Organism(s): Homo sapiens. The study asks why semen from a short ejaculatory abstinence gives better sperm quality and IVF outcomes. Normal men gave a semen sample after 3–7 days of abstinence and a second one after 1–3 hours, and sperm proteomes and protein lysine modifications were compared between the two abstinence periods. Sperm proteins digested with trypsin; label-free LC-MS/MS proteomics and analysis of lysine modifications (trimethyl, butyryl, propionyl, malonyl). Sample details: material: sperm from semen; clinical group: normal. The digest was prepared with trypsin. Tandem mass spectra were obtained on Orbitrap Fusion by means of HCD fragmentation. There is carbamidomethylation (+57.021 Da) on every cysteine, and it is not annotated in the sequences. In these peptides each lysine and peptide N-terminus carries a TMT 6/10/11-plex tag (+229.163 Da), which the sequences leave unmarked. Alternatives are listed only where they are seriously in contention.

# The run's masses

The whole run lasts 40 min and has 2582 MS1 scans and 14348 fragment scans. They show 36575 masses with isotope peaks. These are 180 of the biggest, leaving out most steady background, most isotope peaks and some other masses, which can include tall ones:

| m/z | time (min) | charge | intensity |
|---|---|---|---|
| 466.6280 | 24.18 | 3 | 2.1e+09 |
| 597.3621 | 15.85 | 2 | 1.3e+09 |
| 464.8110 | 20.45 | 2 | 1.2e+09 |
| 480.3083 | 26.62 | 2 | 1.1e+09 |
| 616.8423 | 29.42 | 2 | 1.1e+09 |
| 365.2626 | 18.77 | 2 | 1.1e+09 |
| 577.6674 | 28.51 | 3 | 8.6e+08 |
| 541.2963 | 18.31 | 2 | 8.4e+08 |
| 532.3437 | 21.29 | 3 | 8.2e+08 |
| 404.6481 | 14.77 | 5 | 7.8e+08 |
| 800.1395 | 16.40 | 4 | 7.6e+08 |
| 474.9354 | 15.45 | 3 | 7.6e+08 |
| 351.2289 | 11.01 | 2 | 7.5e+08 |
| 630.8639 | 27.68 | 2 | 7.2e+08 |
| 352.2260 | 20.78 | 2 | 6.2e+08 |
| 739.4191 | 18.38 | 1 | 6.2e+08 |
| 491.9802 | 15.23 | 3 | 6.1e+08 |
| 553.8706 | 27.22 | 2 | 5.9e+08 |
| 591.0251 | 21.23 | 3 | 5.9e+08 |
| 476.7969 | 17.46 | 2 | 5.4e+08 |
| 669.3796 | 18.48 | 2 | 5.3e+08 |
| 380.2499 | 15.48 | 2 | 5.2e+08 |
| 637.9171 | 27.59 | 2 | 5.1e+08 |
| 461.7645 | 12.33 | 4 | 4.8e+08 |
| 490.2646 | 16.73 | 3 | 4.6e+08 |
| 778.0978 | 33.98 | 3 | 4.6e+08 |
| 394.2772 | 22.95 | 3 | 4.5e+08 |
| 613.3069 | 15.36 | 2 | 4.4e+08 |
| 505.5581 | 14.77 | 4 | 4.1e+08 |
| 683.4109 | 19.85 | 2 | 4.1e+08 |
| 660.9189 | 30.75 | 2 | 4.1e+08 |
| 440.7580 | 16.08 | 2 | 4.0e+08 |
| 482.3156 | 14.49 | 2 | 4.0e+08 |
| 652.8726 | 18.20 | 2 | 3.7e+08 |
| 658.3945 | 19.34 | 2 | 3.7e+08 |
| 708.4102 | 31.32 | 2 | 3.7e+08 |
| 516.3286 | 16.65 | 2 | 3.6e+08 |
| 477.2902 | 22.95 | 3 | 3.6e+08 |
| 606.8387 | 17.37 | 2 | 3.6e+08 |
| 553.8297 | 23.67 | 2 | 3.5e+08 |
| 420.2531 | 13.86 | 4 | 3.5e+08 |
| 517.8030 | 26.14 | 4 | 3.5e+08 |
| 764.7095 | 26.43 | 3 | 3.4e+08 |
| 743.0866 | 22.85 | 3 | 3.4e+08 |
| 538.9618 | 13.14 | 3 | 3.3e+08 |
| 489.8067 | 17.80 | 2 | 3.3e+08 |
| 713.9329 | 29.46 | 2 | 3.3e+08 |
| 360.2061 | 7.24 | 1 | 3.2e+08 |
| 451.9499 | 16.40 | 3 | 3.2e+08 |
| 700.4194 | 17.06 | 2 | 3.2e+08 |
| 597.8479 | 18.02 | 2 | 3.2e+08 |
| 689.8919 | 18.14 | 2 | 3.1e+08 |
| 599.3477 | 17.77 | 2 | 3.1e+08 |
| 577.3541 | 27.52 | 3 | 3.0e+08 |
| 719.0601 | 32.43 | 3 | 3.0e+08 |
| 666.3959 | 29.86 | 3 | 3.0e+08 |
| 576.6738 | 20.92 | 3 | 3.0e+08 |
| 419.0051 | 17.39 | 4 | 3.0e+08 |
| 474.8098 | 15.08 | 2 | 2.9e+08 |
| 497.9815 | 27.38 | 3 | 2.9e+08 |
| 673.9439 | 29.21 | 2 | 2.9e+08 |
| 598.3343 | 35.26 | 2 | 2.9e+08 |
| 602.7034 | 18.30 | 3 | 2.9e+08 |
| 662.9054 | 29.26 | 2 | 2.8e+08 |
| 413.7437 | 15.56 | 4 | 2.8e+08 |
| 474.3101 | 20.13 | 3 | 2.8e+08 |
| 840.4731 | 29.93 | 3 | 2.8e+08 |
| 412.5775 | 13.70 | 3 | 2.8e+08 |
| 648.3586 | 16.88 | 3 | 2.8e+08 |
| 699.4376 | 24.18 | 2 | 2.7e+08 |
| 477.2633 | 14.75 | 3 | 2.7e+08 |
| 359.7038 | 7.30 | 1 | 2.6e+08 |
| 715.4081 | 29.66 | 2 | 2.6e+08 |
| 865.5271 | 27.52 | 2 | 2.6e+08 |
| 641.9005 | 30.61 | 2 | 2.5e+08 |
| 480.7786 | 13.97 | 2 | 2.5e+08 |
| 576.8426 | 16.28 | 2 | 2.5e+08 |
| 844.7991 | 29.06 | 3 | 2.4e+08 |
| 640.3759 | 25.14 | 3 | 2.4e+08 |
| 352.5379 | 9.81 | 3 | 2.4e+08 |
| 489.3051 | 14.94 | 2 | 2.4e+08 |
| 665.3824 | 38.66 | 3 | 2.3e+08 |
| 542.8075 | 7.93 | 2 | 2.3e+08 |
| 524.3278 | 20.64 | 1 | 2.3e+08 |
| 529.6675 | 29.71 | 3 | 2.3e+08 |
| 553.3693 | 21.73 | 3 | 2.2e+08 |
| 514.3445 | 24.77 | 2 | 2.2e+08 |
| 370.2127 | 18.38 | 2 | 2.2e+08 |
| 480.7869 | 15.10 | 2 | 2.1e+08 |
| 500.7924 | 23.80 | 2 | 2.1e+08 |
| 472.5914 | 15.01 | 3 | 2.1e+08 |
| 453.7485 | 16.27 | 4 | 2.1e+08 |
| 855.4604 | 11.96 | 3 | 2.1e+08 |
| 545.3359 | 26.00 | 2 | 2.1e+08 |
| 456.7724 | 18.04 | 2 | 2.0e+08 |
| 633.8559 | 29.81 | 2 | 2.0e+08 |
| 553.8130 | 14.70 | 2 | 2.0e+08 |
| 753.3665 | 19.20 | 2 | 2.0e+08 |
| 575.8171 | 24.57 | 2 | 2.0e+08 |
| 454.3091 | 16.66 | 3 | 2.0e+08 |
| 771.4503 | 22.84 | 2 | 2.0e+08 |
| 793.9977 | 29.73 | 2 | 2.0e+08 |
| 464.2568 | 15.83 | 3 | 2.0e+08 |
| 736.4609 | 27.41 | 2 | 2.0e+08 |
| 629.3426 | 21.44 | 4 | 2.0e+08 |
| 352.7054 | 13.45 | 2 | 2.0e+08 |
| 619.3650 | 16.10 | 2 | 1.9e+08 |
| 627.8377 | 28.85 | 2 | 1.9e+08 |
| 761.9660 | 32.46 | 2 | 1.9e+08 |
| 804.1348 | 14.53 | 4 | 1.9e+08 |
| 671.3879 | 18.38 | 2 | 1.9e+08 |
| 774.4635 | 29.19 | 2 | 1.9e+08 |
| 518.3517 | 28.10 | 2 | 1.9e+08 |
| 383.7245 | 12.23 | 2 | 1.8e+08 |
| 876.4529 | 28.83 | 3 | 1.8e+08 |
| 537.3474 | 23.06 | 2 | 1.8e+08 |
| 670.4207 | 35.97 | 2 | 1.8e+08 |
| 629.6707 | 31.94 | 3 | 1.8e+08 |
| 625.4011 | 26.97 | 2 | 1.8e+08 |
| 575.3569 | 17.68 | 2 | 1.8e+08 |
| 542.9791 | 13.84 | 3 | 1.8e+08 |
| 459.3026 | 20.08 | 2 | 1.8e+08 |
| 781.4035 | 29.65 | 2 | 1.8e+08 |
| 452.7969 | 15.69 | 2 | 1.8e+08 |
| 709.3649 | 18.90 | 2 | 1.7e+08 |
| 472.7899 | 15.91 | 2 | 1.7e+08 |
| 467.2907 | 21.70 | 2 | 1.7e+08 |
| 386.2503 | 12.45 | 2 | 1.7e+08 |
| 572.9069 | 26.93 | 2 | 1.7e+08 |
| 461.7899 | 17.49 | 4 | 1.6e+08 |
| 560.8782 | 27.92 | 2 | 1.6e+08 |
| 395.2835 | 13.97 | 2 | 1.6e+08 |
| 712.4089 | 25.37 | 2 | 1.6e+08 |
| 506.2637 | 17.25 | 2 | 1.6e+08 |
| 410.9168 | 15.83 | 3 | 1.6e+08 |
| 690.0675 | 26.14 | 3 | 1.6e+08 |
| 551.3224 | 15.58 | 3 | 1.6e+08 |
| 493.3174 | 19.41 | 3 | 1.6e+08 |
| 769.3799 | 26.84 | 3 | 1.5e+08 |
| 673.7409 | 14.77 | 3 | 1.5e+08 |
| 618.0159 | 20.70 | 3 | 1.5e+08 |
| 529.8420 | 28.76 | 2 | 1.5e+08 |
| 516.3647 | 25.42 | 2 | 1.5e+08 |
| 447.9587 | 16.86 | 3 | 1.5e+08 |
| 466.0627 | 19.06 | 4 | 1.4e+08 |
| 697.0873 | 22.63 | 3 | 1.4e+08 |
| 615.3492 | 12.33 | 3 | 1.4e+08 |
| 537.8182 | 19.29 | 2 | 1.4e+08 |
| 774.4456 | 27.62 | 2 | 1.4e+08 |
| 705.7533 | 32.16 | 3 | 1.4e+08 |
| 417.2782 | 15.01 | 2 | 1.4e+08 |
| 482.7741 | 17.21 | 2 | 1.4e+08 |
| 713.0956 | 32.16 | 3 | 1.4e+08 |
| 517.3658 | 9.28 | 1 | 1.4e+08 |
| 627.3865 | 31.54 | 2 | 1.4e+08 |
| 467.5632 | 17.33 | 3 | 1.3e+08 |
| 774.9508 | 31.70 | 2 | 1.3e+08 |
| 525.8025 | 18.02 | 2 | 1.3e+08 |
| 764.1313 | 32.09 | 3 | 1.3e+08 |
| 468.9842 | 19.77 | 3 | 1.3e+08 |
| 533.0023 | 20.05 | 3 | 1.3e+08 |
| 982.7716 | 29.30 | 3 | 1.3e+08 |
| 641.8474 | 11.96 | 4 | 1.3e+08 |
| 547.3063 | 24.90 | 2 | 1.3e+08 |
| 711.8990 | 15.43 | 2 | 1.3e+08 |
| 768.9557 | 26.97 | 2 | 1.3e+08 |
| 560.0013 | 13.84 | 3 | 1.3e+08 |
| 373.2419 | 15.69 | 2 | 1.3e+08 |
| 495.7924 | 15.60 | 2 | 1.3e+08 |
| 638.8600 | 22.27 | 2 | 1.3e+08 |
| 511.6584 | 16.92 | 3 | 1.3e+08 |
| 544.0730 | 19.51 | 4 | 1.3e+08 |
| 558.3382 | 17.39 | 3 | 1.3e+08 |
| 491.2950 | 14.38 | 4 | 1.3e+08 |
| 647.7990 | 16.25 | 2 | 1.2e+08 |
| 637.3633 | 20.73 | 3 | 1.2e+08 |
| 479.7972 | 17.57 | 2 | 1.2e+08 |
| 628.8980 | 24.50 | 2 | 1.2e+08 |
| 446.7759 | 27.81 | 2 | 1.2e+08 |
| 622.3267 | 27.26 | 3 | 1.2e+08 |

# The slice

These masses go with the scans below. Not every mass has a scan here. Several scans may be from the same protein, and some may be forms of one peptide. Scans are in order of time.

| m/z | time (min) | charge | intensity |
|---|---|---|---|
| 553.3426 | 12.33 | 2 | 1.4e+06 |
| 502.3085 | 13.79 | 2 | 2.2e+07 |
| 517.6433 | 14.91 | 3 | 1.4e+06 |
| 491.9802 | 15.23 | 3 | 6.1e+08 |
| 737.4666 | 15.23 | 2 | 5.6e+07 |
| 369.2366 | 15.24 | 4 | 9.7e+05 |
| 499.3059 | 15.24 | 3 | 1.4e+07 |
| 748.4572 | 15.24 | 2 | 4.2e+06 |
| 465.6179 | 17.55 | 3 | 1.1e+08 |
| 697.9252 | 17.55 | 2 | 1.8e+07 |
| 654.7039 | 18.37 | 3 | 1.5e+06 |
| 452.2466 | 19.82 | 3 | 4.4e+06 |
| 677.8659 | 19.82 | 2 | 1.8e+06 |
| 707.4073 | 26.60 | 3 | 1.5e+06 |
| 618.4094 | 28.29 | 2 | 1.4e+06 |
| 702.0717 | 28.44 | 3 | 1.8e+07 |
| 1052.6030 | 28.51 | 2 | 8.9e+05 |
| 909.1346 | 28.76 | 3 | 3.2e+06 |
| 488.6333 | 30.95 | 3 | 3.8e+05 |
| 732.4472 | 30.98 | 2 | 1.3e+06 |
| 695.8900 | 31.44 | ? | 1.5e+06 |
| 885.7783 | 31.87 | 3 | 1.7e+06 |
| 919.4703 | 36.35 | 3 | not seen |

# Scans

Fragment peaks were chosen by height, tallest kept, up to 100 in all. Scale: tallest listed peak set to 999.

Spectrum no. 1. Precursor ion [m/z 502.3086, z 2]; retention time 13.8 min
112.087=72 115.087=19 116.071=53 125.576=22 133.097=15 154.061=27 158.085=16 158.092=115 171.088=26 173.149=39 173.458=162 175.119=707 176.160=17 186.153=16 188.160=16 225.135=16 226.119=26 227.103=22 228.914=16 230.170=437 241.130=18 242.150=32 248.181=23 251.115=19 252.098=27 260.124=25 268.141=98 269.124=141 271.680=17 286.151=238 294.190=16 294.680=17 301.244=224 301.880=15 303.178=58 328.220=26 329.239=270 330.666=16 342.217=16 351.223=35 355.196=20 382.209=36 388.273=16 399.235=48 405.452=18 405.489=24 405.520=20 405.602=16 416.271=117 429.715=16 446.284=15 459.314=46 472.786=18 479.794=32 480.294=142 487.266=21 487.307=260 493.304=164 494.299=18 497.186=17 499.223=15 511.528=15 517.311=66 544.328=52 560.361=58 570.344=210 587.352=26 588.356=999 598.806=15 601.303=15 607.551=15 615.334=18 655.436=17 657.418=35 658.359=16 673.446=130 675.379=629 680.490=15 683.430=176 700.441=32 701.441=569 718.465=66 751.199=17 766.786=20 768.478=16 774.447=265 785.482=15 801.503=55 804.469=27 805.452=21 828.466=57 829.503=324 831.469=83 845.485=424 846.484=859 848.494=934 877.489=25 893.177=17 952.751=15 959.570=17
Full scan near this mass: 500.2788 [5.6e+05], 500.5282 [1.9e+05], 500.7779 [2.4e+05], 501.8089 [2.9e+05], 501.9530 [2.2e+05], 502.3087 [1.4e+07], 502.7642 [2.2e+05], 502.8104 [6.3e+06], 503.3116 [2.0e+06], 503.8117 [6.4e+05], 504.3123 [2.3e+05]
Assignments: 175.119 -> y1 +R, 303.178 -> y2 +Q, 517.311 -> y4 +TI, 294.680 -> y5 2+ +A, 675.379 -> y6 +S, 329.239 -> b1 +V, 416.271 -> b2 +S, 487.307 -> b3 +A, 588.356 -> b4 +T, 701.441 -> b5 +I, 829.503 -> b6 +Q, 158.092 -> y1-NH3, 286.151 -> y2-NH3, 399.235 -> y3-NH3, 658.359 -> y6-NH3, 570.344 -> b4-H2O, 683.430 -> b5-H2O, 301.244 -> a1, 388.273 -> a2, 459.314 -> a3, 560.361 -> a4, 673.446 -> a5, 801.503 -> a6, 493.304 -> prec-H2O 2+, 242.150 -> int IQ, 260.124 -> int SAT, 112.087 -> immonium R-NH3, 230.170 -> intact tag
Call: VSATIQR (99%)
Protein: Carnitine O-palmitoyltransferase 1, muscle isoform (CPT1B, Q92523)

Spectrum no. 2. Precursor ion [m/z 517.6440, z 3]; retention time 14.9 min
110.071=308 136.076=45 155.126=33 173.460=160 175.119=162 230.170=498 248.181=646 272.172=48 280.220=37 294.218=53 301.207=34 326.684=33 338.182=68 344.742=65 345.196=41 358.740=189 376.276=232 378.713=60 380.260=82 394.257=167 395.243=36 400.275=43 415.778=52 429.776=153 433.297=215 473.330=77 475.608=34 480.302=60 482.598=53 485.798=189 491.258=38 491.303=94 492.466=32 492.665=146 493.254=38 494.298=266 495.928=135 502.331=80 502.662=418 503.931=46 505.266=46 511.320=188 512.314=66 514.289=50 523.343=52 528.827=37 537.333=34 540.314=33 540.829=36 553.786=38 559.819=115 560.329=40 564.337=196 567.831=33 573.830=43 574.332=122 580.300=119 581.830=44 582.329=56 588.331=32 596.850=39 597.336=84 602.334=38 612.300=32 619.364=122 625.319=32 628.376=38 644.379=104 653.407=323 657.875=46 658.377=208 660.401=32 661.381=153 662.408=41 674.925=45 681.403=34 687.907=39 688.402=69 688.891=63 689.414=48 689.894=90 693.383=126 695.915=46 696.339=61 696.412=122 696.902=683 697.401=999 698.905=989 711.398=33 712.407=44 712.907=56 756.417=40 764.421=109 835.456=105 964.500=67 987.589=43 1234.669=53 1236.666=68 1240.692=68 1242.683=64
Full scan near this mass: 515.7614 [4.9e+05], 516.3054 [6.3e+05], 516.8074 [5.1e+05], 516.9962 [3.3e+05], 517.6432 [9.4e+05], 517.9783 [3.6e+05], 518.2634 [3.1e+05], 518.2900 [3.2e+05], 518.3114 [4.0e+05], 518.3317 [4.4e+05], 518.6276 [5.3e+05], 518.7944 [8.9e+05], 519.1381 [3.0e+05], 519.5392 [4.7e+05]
Assignments: 376.276 -> y1 +K, 433.297 -> y2 +G, 564.337 -> y3 +M, 693.383 -> y4 +E, 764.421 -> y5 +A, 835.456 -> y6 +A, 964.500 -> y7 +E, 294.218 -> b1 2+ +K, 358.740 -> b2 2+ +E, 394.257 -> b3 2+ +A, 429.776 -> b4 2+ +A, 987.589 -> b5 +E, 494.298 -> b5 2+, 559.819 -> b6 2+ +M, 588.331 -> b7 2+ +G, 230.170 -> intact tag
Call: KEAAEMGK (99%)
Protein: Elongation factor 1-alpha 1 (EEF1A1, P68104) (or a close relative)

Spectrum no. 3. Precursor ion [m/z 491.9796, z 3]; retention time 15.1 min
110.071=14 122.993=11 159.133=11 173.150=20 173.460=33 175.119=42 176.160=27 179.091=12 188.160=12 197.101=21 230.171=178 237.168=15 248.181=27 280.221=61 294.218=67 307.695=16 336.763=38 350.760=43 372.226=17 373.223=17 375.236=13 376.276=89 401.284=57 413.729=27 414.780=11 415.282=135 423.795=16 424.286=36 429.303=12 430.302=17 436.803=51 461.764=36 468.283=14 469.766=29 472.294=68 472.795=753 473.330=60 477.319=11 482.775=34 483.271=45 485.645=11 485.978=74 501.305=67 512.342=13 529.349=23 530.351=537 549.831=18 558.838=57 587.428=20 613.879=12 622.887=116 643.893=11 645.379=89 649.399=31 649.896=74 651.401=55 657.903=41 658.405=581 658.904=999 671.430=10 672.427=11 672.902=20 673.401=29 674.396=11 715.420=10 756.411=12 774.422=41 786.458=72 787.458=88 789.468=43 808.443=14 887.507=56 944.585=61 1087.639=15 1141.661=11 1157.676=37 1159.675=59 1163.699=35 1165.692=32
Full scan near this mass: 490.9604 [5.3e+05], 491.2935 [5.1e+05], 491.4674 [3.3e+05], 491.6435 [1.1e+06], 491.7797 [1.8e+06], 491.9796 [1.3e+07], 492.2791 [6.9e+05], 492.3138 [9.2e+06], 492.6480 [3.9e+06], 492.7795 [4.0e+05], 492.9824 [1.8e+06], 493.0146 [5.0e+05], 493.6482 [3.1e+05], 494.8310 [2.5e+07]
Assignments: 376.276 -> y1 +K, 473.330 -> y2 +P, 237.168 -> y2 2+, 530.351 -> y3 +G, 645.379 -> y4 +D, 774.422 -> y5 +E, 887.507 -> y6 +L, 587.428 -> b1 +K, 294.218 -> b1 2+, 350.760 -> b2 2+ +L, 415.282 -> b3 2+ +E, 944.585 -> b4 +D, 472.795 -> b4 2+, 501.305 -> b5 2+ +G, 549.831 -> b6 2+ +P, 512.342 -> y3-H2O, 756.411 -> y5-H2O, 485.978 -> prec-H2O 3+, 230.171 -> intact tag
Call: KLEDGPK (99%)
Protein: Elongation factor 1-alpha 1 (EEF1A1, P68104) (or a close relative)

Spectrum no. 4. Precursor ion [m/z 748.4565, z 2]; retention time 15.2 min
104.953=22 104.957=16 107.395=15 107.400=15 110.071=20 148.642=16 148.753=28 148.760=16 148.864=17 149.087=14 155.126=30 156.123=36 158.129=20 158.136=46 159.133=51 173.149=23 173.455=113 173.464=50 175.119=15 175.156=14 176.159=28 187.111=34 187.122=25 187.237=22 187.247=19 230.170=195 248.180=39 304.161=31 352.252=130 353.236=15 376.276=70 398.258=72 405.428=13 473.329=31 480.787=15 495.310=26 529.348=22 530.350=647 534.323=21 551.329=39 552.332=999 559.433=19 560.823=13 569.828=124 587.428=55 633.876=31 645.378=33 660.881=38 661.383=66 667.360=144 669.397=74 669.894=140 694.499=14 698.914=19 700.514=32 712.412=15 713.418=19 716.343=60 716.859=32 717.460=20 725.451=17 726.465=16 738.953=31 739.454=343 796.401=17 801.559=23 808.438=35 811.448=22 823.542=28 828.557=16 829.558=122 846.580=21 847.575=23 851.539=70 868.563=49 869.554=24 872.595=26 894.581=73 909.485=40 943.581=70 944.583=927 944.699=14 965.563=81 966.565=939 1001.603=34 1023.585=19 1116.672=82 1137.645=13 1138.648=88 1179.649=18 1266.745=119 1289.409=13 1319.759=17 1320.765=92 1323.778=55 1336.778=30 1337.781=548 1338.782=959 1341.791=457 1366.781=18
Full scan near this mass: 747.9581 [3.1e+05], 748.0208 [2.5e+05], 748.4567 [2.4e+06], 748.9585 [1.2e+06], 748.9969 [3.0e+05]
Against scan 3, this peptide measures about 21.98 Da heavier. The peaks in common include that scan's b1, y1, y2 and y3. Shifted by that mass, divided by the ion's charge: that scan's b4 to 966.565, b6 2+ to 560.823, y4 to 667.360, y5 to 796.401, y6 to 909.485.
Assignments: 376.276 -> y1 +K, 473.329 -> y2 +P, 530.350 -> y3 +G, 667.360 -> y4 +D[+21.9819], 796.401 -> y5 +E, 909.485 -> y6 +L, 587.428 -> b1 +K, 700.514 -> b2 +L, 829.558 -> b3 +E, 966.565 -> b4 +D[+21.9819], 1023.585 -> b5 +G, 560.823 -> b6 2+ +P, 559.433 -> a1, 801.559 -> a3, 739.454 -> prec-H2O 2+, 230.170 -> intact tag
Call: KLEDGPK, carrying a sodium ion in place of a proton (+21.982 Da) at an undetermined site (90%)
Protein: Elongation factor 1-alpha 1 (EEF1A1, P68104) (or a close relative)

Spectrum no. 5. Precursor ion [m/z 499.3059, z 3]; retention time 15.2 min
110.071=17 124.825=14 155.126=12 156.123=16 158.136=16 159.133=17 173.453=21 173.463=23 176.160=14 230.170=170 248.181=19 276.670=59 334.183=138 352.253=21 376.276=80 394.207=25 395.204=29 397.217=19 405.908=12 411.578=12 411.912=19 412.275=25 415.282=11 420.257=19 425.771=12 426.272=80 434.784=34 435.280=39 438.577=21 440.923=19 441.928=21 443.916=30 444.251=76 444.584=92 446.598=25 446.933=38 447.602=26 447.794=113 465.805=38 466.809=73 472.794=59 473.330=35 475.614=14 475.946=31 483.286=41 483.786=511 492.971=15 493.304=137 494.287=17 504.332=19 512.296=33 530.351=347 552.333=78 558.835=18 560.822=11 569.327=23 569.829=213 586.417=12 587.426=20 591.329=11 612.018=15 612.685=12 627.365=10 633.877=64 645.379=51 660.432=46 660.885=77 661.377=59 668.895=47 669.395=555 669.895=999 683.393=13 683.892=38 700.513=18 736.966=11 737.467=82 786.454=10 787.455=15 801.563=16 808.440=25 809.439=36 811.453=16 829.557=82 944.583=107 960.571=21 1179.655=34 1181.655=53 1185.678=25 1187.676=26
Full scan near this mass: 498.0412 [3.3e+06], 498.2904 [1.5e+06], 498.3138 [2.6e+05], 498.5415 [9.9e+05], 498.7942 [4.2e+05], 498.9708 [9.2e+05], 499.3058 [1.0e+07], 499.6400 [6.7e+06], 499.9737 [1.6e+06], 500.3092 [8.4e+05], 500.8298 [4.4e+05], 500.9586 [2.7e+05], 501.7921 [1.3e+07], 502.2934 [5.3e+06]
The same neutral mass and time as scan 4, whose b2, b3, b6 2+, y2 and y3 recur. So this is probably the same peptide, although on its own this scan gives no match.
Assignments: none
Call: unassigned

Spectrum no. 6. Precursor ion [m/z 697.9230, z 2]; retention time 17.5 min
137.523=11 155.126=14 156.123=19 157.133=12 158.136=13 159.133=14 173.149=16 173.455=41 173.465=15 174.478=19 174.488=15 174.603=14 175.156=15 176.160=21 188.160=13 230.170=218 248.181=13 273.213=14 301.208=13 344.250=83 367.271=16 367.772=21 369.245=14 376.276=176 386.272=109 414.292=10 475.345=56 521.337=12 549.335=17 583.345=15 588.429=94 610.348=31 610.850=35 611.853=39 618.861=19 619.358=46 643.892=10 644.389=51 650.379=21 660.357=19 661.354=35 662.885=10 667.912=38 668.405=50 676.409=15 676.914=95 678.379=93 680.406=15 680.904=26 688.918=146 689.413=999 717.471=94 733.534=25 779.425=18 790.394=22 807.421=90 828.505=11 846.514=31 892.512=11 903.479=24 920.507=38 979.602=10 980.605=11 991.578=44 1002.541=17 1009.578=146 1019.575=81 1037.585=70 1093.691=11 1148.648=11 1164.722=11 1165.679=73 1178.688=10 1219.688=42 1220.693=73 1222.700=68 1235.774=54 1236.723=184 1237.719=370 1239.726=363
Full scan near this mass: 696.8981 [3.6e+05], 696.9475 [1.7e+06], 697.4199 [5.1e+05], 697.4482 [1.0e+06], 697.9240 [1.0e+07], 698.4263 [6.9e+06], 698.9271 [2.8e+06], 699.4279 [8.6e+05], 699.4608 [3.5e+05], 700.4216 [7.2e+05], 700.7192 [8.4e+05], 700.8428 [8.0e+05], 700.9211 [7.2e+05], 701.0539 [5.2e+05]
Assignments: 376.276 -> y1 +K, 475.345 -> y2 +V, 588.429 -> y3 +I, 717.471 -> y4 +E, 846.514 -> y5 +E, 1009.578 -> y6 +Y, 386.272 -> b1 +R, 549.335 -> b2 +Y, 678.379 -> b3 +E, 807.421 -> b4 +E, 920.507 -> b5 +I, 1019.575 -> b6 +V, 828.505 -> y5-H2O, 661.354 -> b3-NH3, 790.394 -> b4-NH3, 903.479 -> b5-NH3, 1002.541 -> b6-NH3, 521.337 -> a2, 650.379 -> a3, 779.425 -> a4, 892.512 -> a5, 991.578 -> a6, 688.918 -> prec-H2O 2+, 689.413 -> prec-NH3 2+, 230.170 -> intact tag
Call: RYEEIVK (99%)
Protein: Elongation factor 1-alpha 1 (EEF1A1, P68104) (or a close relative)

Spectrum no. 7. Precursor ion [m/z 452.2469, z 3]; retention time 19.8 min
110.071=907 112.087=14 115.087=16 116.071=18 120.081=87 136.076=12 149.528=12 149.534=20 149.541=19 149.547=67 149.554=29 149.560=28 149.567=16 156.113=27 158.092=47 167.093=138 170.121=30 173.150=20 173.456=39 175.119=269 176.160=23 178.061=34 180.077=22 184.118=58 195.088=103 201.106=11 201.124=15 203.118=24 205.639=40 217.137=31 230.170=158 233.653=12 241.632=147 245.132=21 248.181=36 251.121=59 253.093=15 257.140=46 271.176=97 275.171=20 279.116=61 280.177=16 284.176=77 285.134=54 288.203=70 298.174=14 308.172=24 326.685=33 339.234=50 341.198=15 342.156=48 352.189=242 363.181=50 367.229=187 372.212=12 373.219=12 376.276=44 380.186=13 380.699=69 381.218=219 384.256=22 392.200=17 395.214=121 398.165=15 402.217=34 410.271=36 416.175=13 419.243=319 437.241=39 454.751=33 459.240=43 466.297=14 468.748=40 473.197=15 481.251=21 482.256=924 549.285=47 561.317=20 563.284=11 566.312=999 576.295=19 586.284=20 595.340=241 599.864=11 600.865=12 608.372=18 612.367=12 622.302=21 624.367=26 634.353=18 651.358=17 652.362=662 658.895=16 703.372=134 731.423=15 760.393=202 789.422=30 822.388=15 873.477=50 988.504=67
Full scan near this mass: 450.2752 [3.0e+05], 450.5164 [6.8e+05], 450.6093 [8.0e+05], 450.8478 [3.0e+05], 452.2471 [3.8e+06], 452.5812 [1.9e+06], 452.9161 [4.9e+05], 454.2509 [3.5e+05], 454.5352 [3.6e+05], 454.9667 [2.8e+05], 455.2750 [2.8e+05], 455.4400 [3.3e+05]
Assignments: 175.119 -> y1 +R, 288.203 -> y2 +L, 419.243 -> y3 +M, 566.312 -> y4 +F, 703.372 -> y5 +H, 352.189 -> y5 2+, 760.393 -> y6 +G, 380.699 -> y6 2+, 873.477 -> y7 +L, 437.241 -> y7 2+, 988.504 -> y8 +D, 367.229 -> b1 +H, 184.118 -> b1 2+, 482.256 -> b2 +D, 241.632 -> b2 2+, 595.340 -> b3 +L, 298.174 -> b3 2+, 652.362 -> b4 +G, 326.685 -> b4 2+, 789.422 -> b5 +H, 395.214 -> b5 2+, 468.748 -> b6 2+ +F, 158.092 -> y1-NH3, 271.176 -> y2-NH3, 402.217 -> y3-NH3, 549.285 -> y4-NH3, 634.353 -> b4-H2O, 339.234 -> a1, 624.367 -> a4, 167.093 -> int GH-CO, 195.088 -> int GH, 217.137 -> int ML-CO, 245.132 -> int ML, 251.121 -> int FM-CO, 257.140 -> int HF-CO, 279.116 -> int FM, 285.134 -> int HF, 308.172 -> int LGH, 342.156 -> int GHF, 392.200 -> int FML, 416.175 -> int HFM, 473.197 -> int GHFM, 110.071 -> immonium H, 112.087 -> immonium R-NH3, 120.081 -> immonium F, 230.170 -> intact tag
Call: HDLGHFMLR (99%)
Protein: Flavin reductase (NADPH) (BLVRB, P30043)

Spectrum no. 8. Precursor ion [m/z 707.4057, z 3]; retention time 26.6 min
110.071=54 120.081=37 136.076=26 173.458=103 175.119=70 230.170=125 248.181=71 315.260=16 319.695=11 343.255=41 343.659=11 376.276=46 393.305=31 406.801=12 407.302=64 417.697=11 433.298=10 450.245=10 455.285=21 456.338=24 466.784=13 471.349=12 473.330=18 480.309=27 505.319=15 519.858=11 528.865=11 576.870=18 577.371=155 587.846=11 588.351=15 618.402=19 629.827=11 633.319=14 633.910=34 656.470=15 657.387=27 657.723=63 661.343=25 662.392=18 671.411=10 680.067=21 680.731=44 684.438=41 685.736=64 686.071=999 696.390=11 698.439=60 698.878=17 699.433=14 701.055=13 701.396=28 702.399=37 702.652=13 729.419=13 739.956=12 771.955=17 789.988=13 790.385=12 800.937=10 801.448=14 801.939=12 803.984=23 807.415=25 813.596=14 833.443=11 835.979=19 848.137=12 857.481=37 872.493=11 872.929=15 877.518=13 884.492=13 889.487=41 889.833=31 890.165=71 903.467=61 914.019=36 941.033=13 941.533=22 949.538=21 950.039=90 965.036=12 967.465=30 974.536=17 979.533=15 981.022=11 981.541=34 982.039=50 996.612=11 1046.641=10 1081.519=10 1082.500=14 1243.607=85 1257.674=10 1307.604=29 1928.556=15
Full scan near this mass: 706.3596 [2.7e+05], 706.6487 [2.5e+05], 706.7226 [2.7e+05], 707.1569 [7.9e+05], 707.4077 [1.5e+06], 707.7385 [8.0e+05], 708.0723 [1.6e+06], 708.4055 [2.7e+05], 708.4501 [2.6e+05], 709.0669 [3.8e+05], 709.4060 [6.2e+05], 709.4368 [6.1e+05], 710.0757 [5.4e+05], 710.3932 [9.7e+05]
Assignments: 175.119 -> y1 +R, 450.245 -> y3 +FQ, 967.465 -> y7, 1082.500 -> y8 +D, 1307.604 -> y10 +PQ, 889.487 -> y12 2+ +LK, 343.255 -> b1 +L, 456.338 -> b2 +L, 813.596 -> b3 +K, 407.302 -> b3 2+, 519.858 -> b5 2+ +PQ, 577.371 -> b6 2+ +D, 633.910 -> b7 2+ +L, 698.439 -> b8 2+ +E, 771.955 -> b9 2+ +M[+15.9949], 835.979 -> b10 2+ +Q, 661.343 -> y5-CH4SO, 790.385 -> y6-CH4SO, 903.467 -> y7-CH4SO, 1243.607 -> y10-CH4SO, 857.481 -> y12-CH4SO 2+, 965.036 -> b12-NH3 2+, 315.260 -> a1, 686.071 -> prec-CH4SO 3+, 701.396 -> prec-H2O 3+, 120.081 -> immonium F, 230.170 -> intact tag
Call: LLKPQDLEM[+15.9949]QFQR (99%)
Protein: Carnitine O-palmitoyltransferase 1, muscle isoform (CPT1B, Q92523)

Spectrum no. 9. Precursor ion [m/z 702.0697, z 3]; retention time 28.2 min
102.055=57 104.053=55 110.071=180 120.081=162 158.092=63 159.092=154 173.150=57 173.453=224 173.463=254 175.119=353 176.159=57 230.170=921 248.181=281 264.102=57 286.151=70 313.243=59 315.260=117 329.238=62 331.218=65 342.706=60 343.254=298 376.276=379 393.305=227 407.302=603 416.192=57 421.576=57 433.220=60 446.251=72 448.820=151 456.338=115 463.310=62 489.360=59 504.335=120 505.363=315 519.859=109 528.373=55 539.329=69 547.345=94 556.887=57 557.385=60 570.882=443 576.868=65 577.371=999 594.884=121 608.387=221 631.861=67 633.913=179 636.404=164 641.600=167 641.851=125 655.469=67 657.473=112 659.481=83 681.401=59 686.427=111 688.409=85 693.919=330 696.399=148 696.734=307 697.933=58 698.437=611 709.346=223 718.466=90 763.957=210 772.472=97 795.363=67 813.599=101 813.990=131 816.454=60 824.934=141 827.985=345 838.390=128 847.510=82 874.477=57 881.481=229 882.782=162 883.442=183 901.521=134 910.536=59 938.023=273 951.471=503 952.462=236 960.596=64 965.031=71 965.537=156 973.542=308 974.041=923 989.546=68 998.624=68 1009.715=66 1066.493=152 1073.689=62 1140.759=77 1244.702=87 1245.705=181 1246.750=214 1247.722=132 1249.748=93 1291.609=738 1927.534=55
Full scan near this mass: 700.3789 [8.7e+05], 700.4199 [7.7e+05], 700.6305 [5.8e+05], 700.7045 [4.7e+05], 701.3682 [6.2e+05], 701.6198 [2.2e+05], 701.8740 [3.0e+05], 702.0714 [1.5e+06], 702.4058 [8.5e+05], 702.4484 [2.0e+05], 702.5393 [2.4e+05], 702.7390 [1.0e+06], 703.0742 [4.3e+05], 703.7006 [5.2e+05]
Against scan 8, the neutral mass is about 16.01 Da lighter. Recurring here: scan 8's b2, b3, b3 2+, b5 2+, b6 2+, b7 2+, b8 2+ and y1. Shifted by that mass, divided by the ion's charge: scan 8's b9 2+ to 763.957, b10 2+ to 827.985, y7 to 951.471, y8 to 1066.493, y10 to 1291.609.
Assignments: 175.119 -> y1 +R, 709.346 -> y5, 838.390 -> y6 +E, 951.471 -> y7 +L, 1066.493 -> y8 +D, 1291.609 -> y10 +PQ, 824.934 -> y11 2+ +K, 881.481 -> y12 2+ +L, 343.254 -> b1 +L, 456.338 -> b2 +L, 813.599 -> b3 +K, 407.302 -> b3 2+, 519.859 -> b5 2+ +PQ, 577.371 -> b6 2+ +D, 633.913 -> b7 2+ +L, 698.437 -> b8 2+ +E, 763.957 -> b9 2+ +M, 827.985 -> b10 2+ +Q, 901.521 -> b11 2+ +F, 965.537 -> b12 2+ +Q, 158.092 -> y1-NH3, 286.151 -> y2-NH3, 433.220 -> y3-NH3, 315.260 -> a1, 696.399 -> prec-NH3 3+, 102.055 -> immonium E, 104.053 -> immonium M, 120.081 -> immonium F, 230.170 -> intact tag, 696.734 -> prec-NH3 3+ 13C
Call: LLKPQDLEMQFQR (99%)
Protein: Carnitine O-palmitoyltransferase 1, muscle isoform (CPT1B, Q92523)
Probably co-isolated: TLLETLQK, 2+, precursor 702.45. Ions: 376.276 -> y1, 504.335 -> y2, 557.385 -> b3, 686.427 -> b4, 718.466 -> y4, 847.510 -> y5, 960.596 -> y6

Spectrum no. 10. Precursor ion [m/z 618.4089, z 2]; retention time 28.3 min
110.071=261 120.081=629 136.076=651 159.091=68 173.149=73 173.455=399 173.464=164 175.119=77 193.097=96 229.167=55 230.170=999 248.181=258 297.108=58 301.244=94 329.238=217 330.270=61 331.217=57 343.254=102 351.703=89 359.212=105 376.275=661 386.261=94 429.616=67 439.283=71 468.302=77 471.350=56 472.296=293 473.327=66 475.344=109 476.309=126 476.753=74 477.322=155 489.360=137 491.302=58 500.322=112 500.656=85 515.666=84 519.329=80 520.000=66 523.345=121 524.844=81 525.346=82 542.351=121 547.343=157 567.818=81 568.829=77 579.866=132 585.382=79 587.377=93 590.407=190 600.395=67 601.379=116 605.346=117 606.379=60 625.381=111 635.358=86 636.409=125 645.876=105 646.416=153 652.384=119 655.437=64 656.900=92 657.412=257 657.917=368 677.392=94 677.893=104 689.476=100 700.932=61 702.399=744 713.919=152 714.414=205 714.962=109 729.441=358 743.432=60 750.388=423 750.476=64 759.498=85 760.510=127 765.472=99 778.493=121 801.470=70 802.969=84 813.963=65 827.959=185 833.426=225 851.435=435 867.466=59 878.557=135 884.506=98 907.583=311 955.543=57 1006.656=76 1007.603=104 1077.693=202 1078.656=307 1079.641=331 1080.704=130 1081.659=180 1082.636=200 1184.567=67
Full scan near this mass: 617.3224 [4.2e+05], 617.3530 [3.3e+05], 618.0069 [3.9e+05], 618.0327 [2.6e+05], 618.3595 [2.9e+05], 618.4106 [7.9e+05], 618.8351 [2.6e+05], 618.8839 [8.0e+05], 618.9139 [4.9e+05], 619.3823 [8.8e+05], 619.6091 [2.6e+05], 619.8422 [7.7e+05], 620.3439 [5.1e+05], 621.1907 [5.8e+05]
Assignments: 376.275 -> y1 +K, 477.322 -> y2 +T, 590.407 -> y3 +I, 689.476 -> y4 +V, 760.510 -> y5 +A, 907.583 -> y6 +F, 329.238 -> b1 +V, 476.309 -> b2 +F, 547.343 -> b3 +A, 646.416 -> b4 +V, 759.498 -> b5 +I, 301.244 -> a1, 120.081 -> immonium F, 230.170 -> intact tag
Call: VFAVITK (99%)
Protein: F-box only protein 9 (FBXO9, Q9UK97)

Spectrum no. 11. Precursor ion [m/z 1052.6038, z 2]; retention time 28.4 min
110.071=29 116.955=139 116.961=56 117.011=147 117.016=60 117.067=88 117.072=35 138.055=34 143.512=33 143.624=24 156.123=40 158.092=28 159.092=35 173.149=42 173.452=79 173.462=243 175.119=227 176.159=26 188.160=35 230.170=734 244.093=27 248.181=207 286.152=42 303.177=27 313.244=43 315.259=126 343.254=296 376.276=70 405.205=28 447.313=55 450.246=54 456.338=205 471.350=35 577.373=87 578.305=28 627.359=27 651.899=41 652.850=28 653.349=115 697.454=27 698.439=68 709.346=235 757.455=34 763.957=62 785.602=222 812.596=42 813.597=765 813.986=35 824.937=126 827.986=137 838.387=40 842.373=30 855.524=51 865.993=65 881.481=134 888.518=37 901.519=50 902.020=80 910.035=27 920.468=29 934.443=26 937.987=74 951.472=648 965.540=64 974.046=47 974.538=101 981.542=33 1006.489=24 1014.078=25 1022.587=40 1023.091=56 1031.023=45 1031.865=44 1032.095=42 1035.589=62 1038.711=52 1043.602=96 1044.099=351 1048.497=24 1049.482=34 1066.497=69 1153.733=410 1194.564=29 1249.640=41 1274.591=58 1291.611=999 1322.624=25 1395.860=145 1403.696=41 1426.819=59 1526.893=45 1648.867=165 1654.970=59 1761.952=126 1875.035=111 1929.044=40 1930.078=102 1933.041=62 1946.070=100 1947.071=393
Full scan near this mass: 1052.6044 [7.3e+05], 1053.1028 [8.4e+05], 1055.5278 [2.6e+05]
Same neutral mass as scan 9, in a different charge state and at about the same time. The peaks in common include that scan's y1, y5, y6, y7, y8, y10, y11 2+ and y12 2+.
Assignments: 175.119 -> y1 +R, 303.177 -> y2 +Q, 450.246 -> y3 +F, 578.305 -> y4 +Q, 709.346 -> y5 +M, 838.387 -> y6 +E, 951.472 -> y7 +L, 1066.497 -> y8 +D, 1194.564 -> y9 +Q, 1291.611 -> y10 +P, 1648.867 -> y11 +K, 824.937 -> y11 2+, 1761.952 -> y12 +L, 881.481 -> y12 2+, 343.254 -> b1 +L, 456.338 -> b2 +L, 813.597 -> b3 +K, 1038.711 -> b5 +PQ, 1153.733 -> b6 +D, 577.373 -> b6 2+, 1395.860 -> b8 +LE, 698.439 -> b8 2+, 1526.893 -> b9 +M, 763.957 -> b9 2+, 1654.970 -> b10 +Q, 827.986 -> b10 2+, 901.519 -> b11 2+ +F, 1930.078 -> b12 +Q, 965.540 -> b12 2+, 158.092 -> y1-NH3, 286.152 -> y2-NH3, 934.443 -> y7-NH3, 1048.497 -> y8-H2O, 1049.482 -> y8-NH3, 1274.591 -> y10-NH3, 315.259 -> a1, 785.602 -> a3, 1043.602 -> prec-H2O 2+, 1044.099 -> prec-NH3 2+, 244.093 -> int QD, 471.350 -> int LK, 230.170 -> intact tag, 902.020 -> b11 2+ 13C
Call: LLKPQDLEMQFQR (99%)
Protein: Carnitine O-palmitoyltransferase 1, muscle isoform (CPT1B, Q92523)

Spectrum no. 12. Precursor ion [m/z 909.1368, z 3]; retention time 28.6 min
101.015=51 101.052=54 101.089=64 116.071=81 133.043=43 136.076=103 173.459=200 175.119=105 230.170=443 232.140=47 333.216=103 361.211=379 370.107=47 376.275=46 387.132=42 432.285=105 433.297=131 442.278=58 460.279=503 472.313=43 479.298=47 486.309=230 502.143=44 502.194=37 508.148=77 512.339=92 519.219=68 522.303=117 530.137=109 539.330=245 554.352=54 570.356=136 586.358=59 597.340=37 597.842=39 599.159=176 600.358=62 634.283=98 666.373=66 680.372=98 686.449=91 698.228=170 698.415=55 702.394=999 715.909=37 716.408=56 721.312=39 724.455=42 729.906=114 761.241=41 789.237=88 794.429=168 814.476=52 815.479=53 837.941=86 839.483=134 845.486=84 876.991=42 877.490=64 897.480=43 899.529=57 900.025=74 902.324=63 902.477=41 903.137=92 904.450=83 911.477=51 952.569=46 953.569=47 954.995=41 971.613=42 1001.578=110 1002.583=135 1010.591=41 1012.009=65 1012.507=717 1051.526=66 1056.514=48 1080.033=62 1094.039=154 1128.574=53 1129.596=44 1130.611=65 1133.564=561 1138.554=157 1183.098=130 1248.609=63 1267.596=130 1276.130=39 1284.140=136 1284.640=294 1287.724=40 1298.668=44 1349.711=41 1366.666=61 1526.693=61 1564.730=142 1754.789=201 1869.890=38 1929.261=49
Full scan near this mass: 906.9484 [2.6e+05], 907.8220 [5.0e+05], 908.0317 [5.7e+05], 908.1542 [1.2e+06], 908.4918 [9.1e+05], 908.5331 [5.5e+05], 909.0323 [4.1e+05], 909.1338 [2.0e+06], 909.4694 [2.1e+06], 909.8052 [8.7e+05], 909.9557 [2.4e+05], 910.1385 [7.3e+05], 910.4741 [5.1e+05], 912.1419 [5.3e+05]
Assignments: 175.119 -> y1 +R, 232.140 -> y2 +G, 442.278 -> y4 +PL, 539.330 -> y5 +P, 702.394 -> y6 +Y, 904.450 -> y8 +SD, 1051.526 -> y9 +F, 1138.554 -> y10 +S, 1267.596 -> y11 +E, 1366.666 -> y12 +V, 1526.693 -> y13 +C, 1754.789 -> y15 +PM, 1133.564 -> y18 2+ +PGK, 1183.098 -> y19 2+ +V, 361.211 -> b1 +M, 460.279 -> b2 +V, 971.613 -> b5 +PGK, 486.309 -> b5 2+, 600.358 -> b7 2+ +PM, 680.372 -> b8 2+ +C, 729.906 -> b9 2+ +V, 794.429 -> b10 2+ +E, 837.941 -> b11 2+ +S, 911.477 -> b12 2+ +F, 954.995 -> b13 2+ +S, 1012.507 -> b14 2+ +D, 1094.039 -> b15 2+ +Y, 522.303 -> y5-NH3, 902.477 -> b12-H2O 2+, 333.216 -> a1, 432.285 -> a2, 903.137 -> prec-H2O 3+, 512.339 -> int PGK, 586.358 -> int KPM, 133.043 -> immonium C(cam), 136.076 -> immonium Y, 230.170 -> intact tag
Call: MVPGKPMCVESFSDYPPLGR (99%)
Protein: Elongation factor 1-alpha 1 (EEF1A1, P68104) (or a close relative)

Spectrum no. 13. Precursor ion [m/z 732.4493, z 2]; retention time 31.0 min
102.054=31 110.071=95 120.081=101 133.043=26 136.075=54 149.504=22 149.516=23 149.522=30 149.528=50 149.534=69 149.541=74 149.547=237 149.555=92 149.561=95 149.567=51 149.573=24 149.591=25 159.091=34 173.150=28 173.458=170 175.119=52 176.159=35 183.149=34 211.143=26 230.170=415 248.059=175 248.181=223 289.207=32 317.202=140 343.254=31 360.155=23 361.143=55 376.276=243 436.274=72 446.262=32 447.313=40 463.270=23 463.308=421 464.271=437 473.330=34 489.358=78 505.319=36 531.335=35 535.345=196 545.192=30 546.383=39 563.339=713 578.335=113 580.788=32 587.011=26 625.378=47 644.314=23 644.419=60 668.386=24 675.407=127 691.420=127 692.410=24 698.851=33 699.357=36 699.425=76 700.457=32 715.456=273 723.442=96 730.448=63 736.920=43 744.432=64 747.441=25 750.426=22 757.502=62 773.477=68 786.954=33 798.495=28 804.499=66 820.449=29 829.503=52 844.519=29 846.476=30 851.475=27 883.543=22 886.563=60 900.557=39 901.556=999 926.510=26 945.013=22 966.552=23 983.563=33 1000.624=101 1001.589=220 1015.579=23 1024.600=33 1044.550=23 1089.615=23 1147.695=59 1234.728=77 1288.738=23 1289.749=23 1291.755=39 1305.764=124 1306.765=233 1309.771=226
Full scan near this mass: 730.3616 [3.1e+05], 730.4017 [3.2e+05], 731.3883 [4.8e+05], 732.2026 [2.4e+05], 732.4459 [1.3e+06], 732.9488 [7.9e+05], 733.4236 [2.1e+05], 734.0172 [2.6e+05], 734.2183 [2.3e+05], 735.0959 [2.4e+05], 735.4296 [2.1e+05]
Assignments: 376.276 -> y1 +K, 463.308 -> y2 +S, 578.335 -> y3 +D, 691.420 -> y4 +L, 804.499 -> y5 +L, 901.556 -> y6 +P, 1000.624 -> y7 +V, 1147.695 -> y8 +F, 317.202 -> b1 +S, 464.271 -> b2 +F, 563.339 -> b3 +V, 773.477 -> b5 +PL, 886.563 -> b6 +L, 1001.589 -> b7 +D, 883.543 -> y6-H2O, 446.262 -> b2-H2O, 289.207 -> a1, 436.274 -> a2, 535.345 -> a3, 723.442 -> prec-H2O 2+, 183.149 -> int PL-CO, 211.143 -> int PL, 120.081 -> immonium F, 230.170 -> intact tag
Call: SFVPLLDSK (99%)
Protein: Cytoplasmic dynein 2 intermediate chain 1 (DYNC2I1, Q8WVS4)

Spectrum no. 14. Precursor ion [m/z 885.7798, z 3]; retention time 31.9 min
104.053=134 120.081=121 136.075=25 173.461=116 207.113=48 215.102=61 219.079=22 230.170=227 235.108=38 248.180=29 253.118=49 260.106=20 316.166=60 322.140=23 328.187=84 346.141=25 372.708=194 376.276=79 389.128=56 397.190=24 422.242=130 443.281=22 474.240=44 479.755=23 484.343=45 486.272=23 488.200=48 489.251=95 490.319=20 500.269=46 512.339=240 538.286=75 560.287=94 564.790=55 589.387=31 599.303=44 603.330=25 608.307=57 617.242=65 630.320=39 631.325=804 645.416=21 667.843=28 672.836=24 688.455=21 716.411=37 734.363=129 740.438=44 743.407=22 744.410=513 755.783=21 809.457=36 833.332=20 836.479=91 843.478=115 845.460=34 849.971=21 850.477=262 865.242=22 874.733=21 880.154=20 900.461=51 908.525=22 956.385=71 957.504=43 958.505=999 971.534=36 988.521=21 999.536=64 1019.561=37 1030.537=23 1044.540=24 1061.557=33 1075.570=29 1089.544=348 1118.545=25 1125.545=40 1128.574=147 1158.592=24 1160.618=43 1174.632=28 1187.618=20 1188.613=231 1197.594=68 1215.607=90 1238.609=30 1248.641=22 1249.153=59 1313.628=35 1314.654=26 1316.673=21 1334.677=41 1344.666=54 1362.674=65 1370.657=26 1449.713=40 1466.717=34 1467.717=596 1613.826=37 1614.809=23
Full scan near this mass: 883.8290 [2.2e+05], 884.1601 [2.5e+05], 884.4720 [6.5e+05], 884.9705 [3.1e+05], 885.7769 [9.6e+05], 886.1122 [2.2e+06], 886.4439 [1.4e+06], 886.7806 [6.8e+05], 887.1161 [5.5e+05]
Assignments: 253.118 -> y2 +FS, 956.385 -> y8, 1370.657 -> y10 +GK, 1467.717 -> y11 +P, 734.363 -> y11 2+, 489.251 -> b3 +SGD, 560.287 -> b4 +A, 631.325 -> b5 +A, 744.410 -> b6 +I, 843.478 -> b7 +V, 958.505 -> b8 +D, 1089.544 -> b9 +M, 1188.613 -> b10 +V, 850.477 -> b13 2+ +PGK, 1044.540 -> b16 2+ +PMC, 1158.592 -> b18 2+ +VE, 235.108 -> y2-H2O, 322.140 -> y3-H2O, 1449.713 -> y11-H2O, 603.330 -> a5, 716.411 -> a6, 1061.557 -> a9, 1160.618 -> a10, 215.102 -> int VD, 260.106 -> int CV, 328.187 -> int IVD, 346.141 -> int VDM, 488.200 -> int PMCV, 512.339 -> int PGK, 617.242 -> int PMCVE, 740.438 -> int PGKPM, 900.461 -> int PGKPMC, 104.053 -> immonium M, 120.081 -> immonium F, 230.170 -> intact tag
Call: SGDAAIVDMVPGKPMCVESFS (99%)
Protein: Elongation factor 1-alpha 1 (EEF1A1, P68104) (or a close relative)

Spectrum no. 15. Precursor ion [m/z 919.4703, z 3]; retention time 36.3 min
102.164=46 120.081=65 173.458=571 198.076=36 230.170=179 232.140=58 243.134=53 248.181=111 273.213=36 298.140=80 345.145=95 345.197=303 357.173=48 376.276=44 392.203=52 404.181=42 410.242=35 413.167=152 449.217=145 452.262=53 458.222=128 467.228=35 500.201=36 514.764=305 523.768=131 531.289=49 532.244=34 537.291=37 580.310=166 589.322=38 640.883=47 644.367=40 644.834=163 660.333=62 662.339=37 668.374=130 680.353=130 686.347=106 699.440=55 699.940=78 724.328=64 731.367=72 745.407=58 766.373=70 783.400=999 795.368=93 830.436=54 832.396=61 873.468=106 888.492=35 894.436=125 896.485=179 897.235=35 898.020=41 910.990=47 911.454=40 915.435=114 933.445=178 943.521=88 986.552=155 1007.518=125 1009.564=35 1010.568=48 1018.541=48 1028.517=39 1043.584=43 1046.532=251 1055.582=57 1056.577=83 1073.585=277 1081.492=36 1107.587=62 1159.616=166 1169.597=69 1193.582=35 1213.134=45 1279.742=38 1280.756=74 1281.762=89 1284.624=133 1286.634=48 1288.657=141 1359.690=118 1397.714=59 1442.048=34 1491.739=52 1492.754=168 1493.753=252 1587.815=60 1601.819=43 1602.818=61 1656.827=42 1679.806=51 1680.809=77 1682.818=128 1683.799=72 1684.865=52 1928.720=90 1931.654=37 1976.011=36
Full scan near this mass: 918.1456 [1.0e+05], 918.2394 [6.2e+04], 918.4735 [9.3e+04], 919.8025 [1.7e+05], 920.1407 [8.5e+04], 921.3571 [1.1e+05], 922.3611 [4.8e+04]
Assignments: 686.347 -> y6, 783.400 -> y7 +P, 392.203 -> y7 2+, 896.485 -> y8 +L, 1009.564 -> y9 +I, 1169.597 -> y10 +C, 1284.624 -> y11 +D, 1397.714 -> y12 +L, 345.197 -> b1 +D, 832.396 -> b7, 933.445 -> b8 +T, 1046.532 -> b9 +L, 1159.616 -> b10 +L, 1288.657 -> b11 +E, 1359.690 -> b12 +A, 1587.815 -> b14 +LD, 1213.134 -> b21 2+, 766.373 -> y7-NH3, 915.435 -> b8-H2O, 1028.517 -> b9-H2O, 1018.541 -> a9, 452.262 -> int PPTR, 230.170 -> intact tag
Call: DGNASGTTLLEALDCILPPTRPTD (99%)
Protein: Elongation factor 1-alpha 1 (EEF1A1, P68104) (or a close relative)

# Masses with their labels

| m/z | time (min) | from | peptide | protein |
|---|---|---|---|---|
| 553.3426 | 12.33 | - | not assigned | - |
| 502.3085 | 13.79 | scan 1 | VSATIQR | CPT1B |
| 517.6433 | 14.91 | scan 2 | KEAAEMGK | EEF1A1 (or a close relative) |
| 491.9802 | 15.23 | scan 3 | KLEDGPK | EEF1A1 (or a close relative) |
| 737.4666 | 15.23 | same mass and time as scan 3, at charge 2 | KLEDGPK | EEF1A1 (or a close relative) |
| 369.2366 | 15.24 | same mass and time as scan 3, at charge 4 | KLEDGPK | EEF1A1 (or a close relative) |
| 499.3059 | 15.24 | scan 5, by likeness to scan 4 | KLEDGPK + a sodium ion in place of a proton (+21.982 Da) (site open) | EEF1A1 (or a close relative) |
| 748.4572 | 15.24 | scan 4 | KLEDGPK with a sodium ion in place of a proton (+21.982 Da) (unlocalised) | EEF1A1 (or a close relative) |
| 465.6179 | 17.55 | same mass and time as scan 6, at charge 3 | RYEEIVK | EEF1A1 (or a close relative) |
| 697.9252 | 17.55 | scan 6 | RYEEIVK | EEF1A1 (or a close relative) |
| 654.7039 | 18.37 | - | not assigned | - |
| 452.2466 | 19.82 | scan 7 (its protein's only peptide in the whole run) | HDLGHFMLR | BLVRB (rests on one peptide) |
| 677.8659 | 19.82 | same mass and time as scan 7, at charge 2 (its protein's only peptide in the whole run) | HDLGHFMLR | BLVRB (rests on one peptide) |
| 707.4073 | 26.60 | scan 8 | LLKPQDLEM[+15.9949]QFQR | CPT1B |
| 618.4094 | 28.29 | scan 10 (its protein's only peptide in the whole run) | VFAVITK | FBXO9 (rests on one peptide) |
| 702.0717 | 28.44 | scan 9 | LLKPQDLEMQFQR | CPT1B |
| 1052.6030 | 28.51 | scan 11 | LLKPQDLEMQFQR | CPT1B |
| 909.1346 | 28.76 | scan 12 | MVPGKPMCVESFSDYPPLGR | EEF1A1 (or a close relative) |
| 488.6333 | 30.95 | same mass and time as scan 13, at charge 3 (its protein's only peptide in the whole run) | SFVPLLDSK | DYNC2I1 (rests on one peptide) |
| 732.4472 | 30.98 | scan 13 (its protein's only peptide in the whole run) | SFVPLLDSK | DYNC2I1 (rests on one peptide) |
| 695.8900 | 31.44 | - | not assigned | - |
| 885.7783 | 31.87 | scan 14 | SGDAAIVDMVPGKPMCVESFS | EEF1A1 (or a close relative) |
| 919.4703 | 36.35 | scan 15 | DGNASGTTLLEALDCILPPTRPTD | EEF1A1 (or a close relative) |

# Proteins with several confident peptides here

- Scans 1, 8, 9 and 11: 2 peptides of Carnitine O-palmitoyltransferase 1, muscle isoform (CPT1B, Q92523). These scans cover residues 181-187 and 354-366 of its 772 residues.
- Scans 2, 3, 4, 6, 12, 14 and 15: 6 peptides of Elongation factor 1-alpha 1 (EEF1A1, P68104). These scans cover residues 44-51, 166-172, 220-243, 386-392 and 396-423 of its 462 residues. Each could also come from a close relative.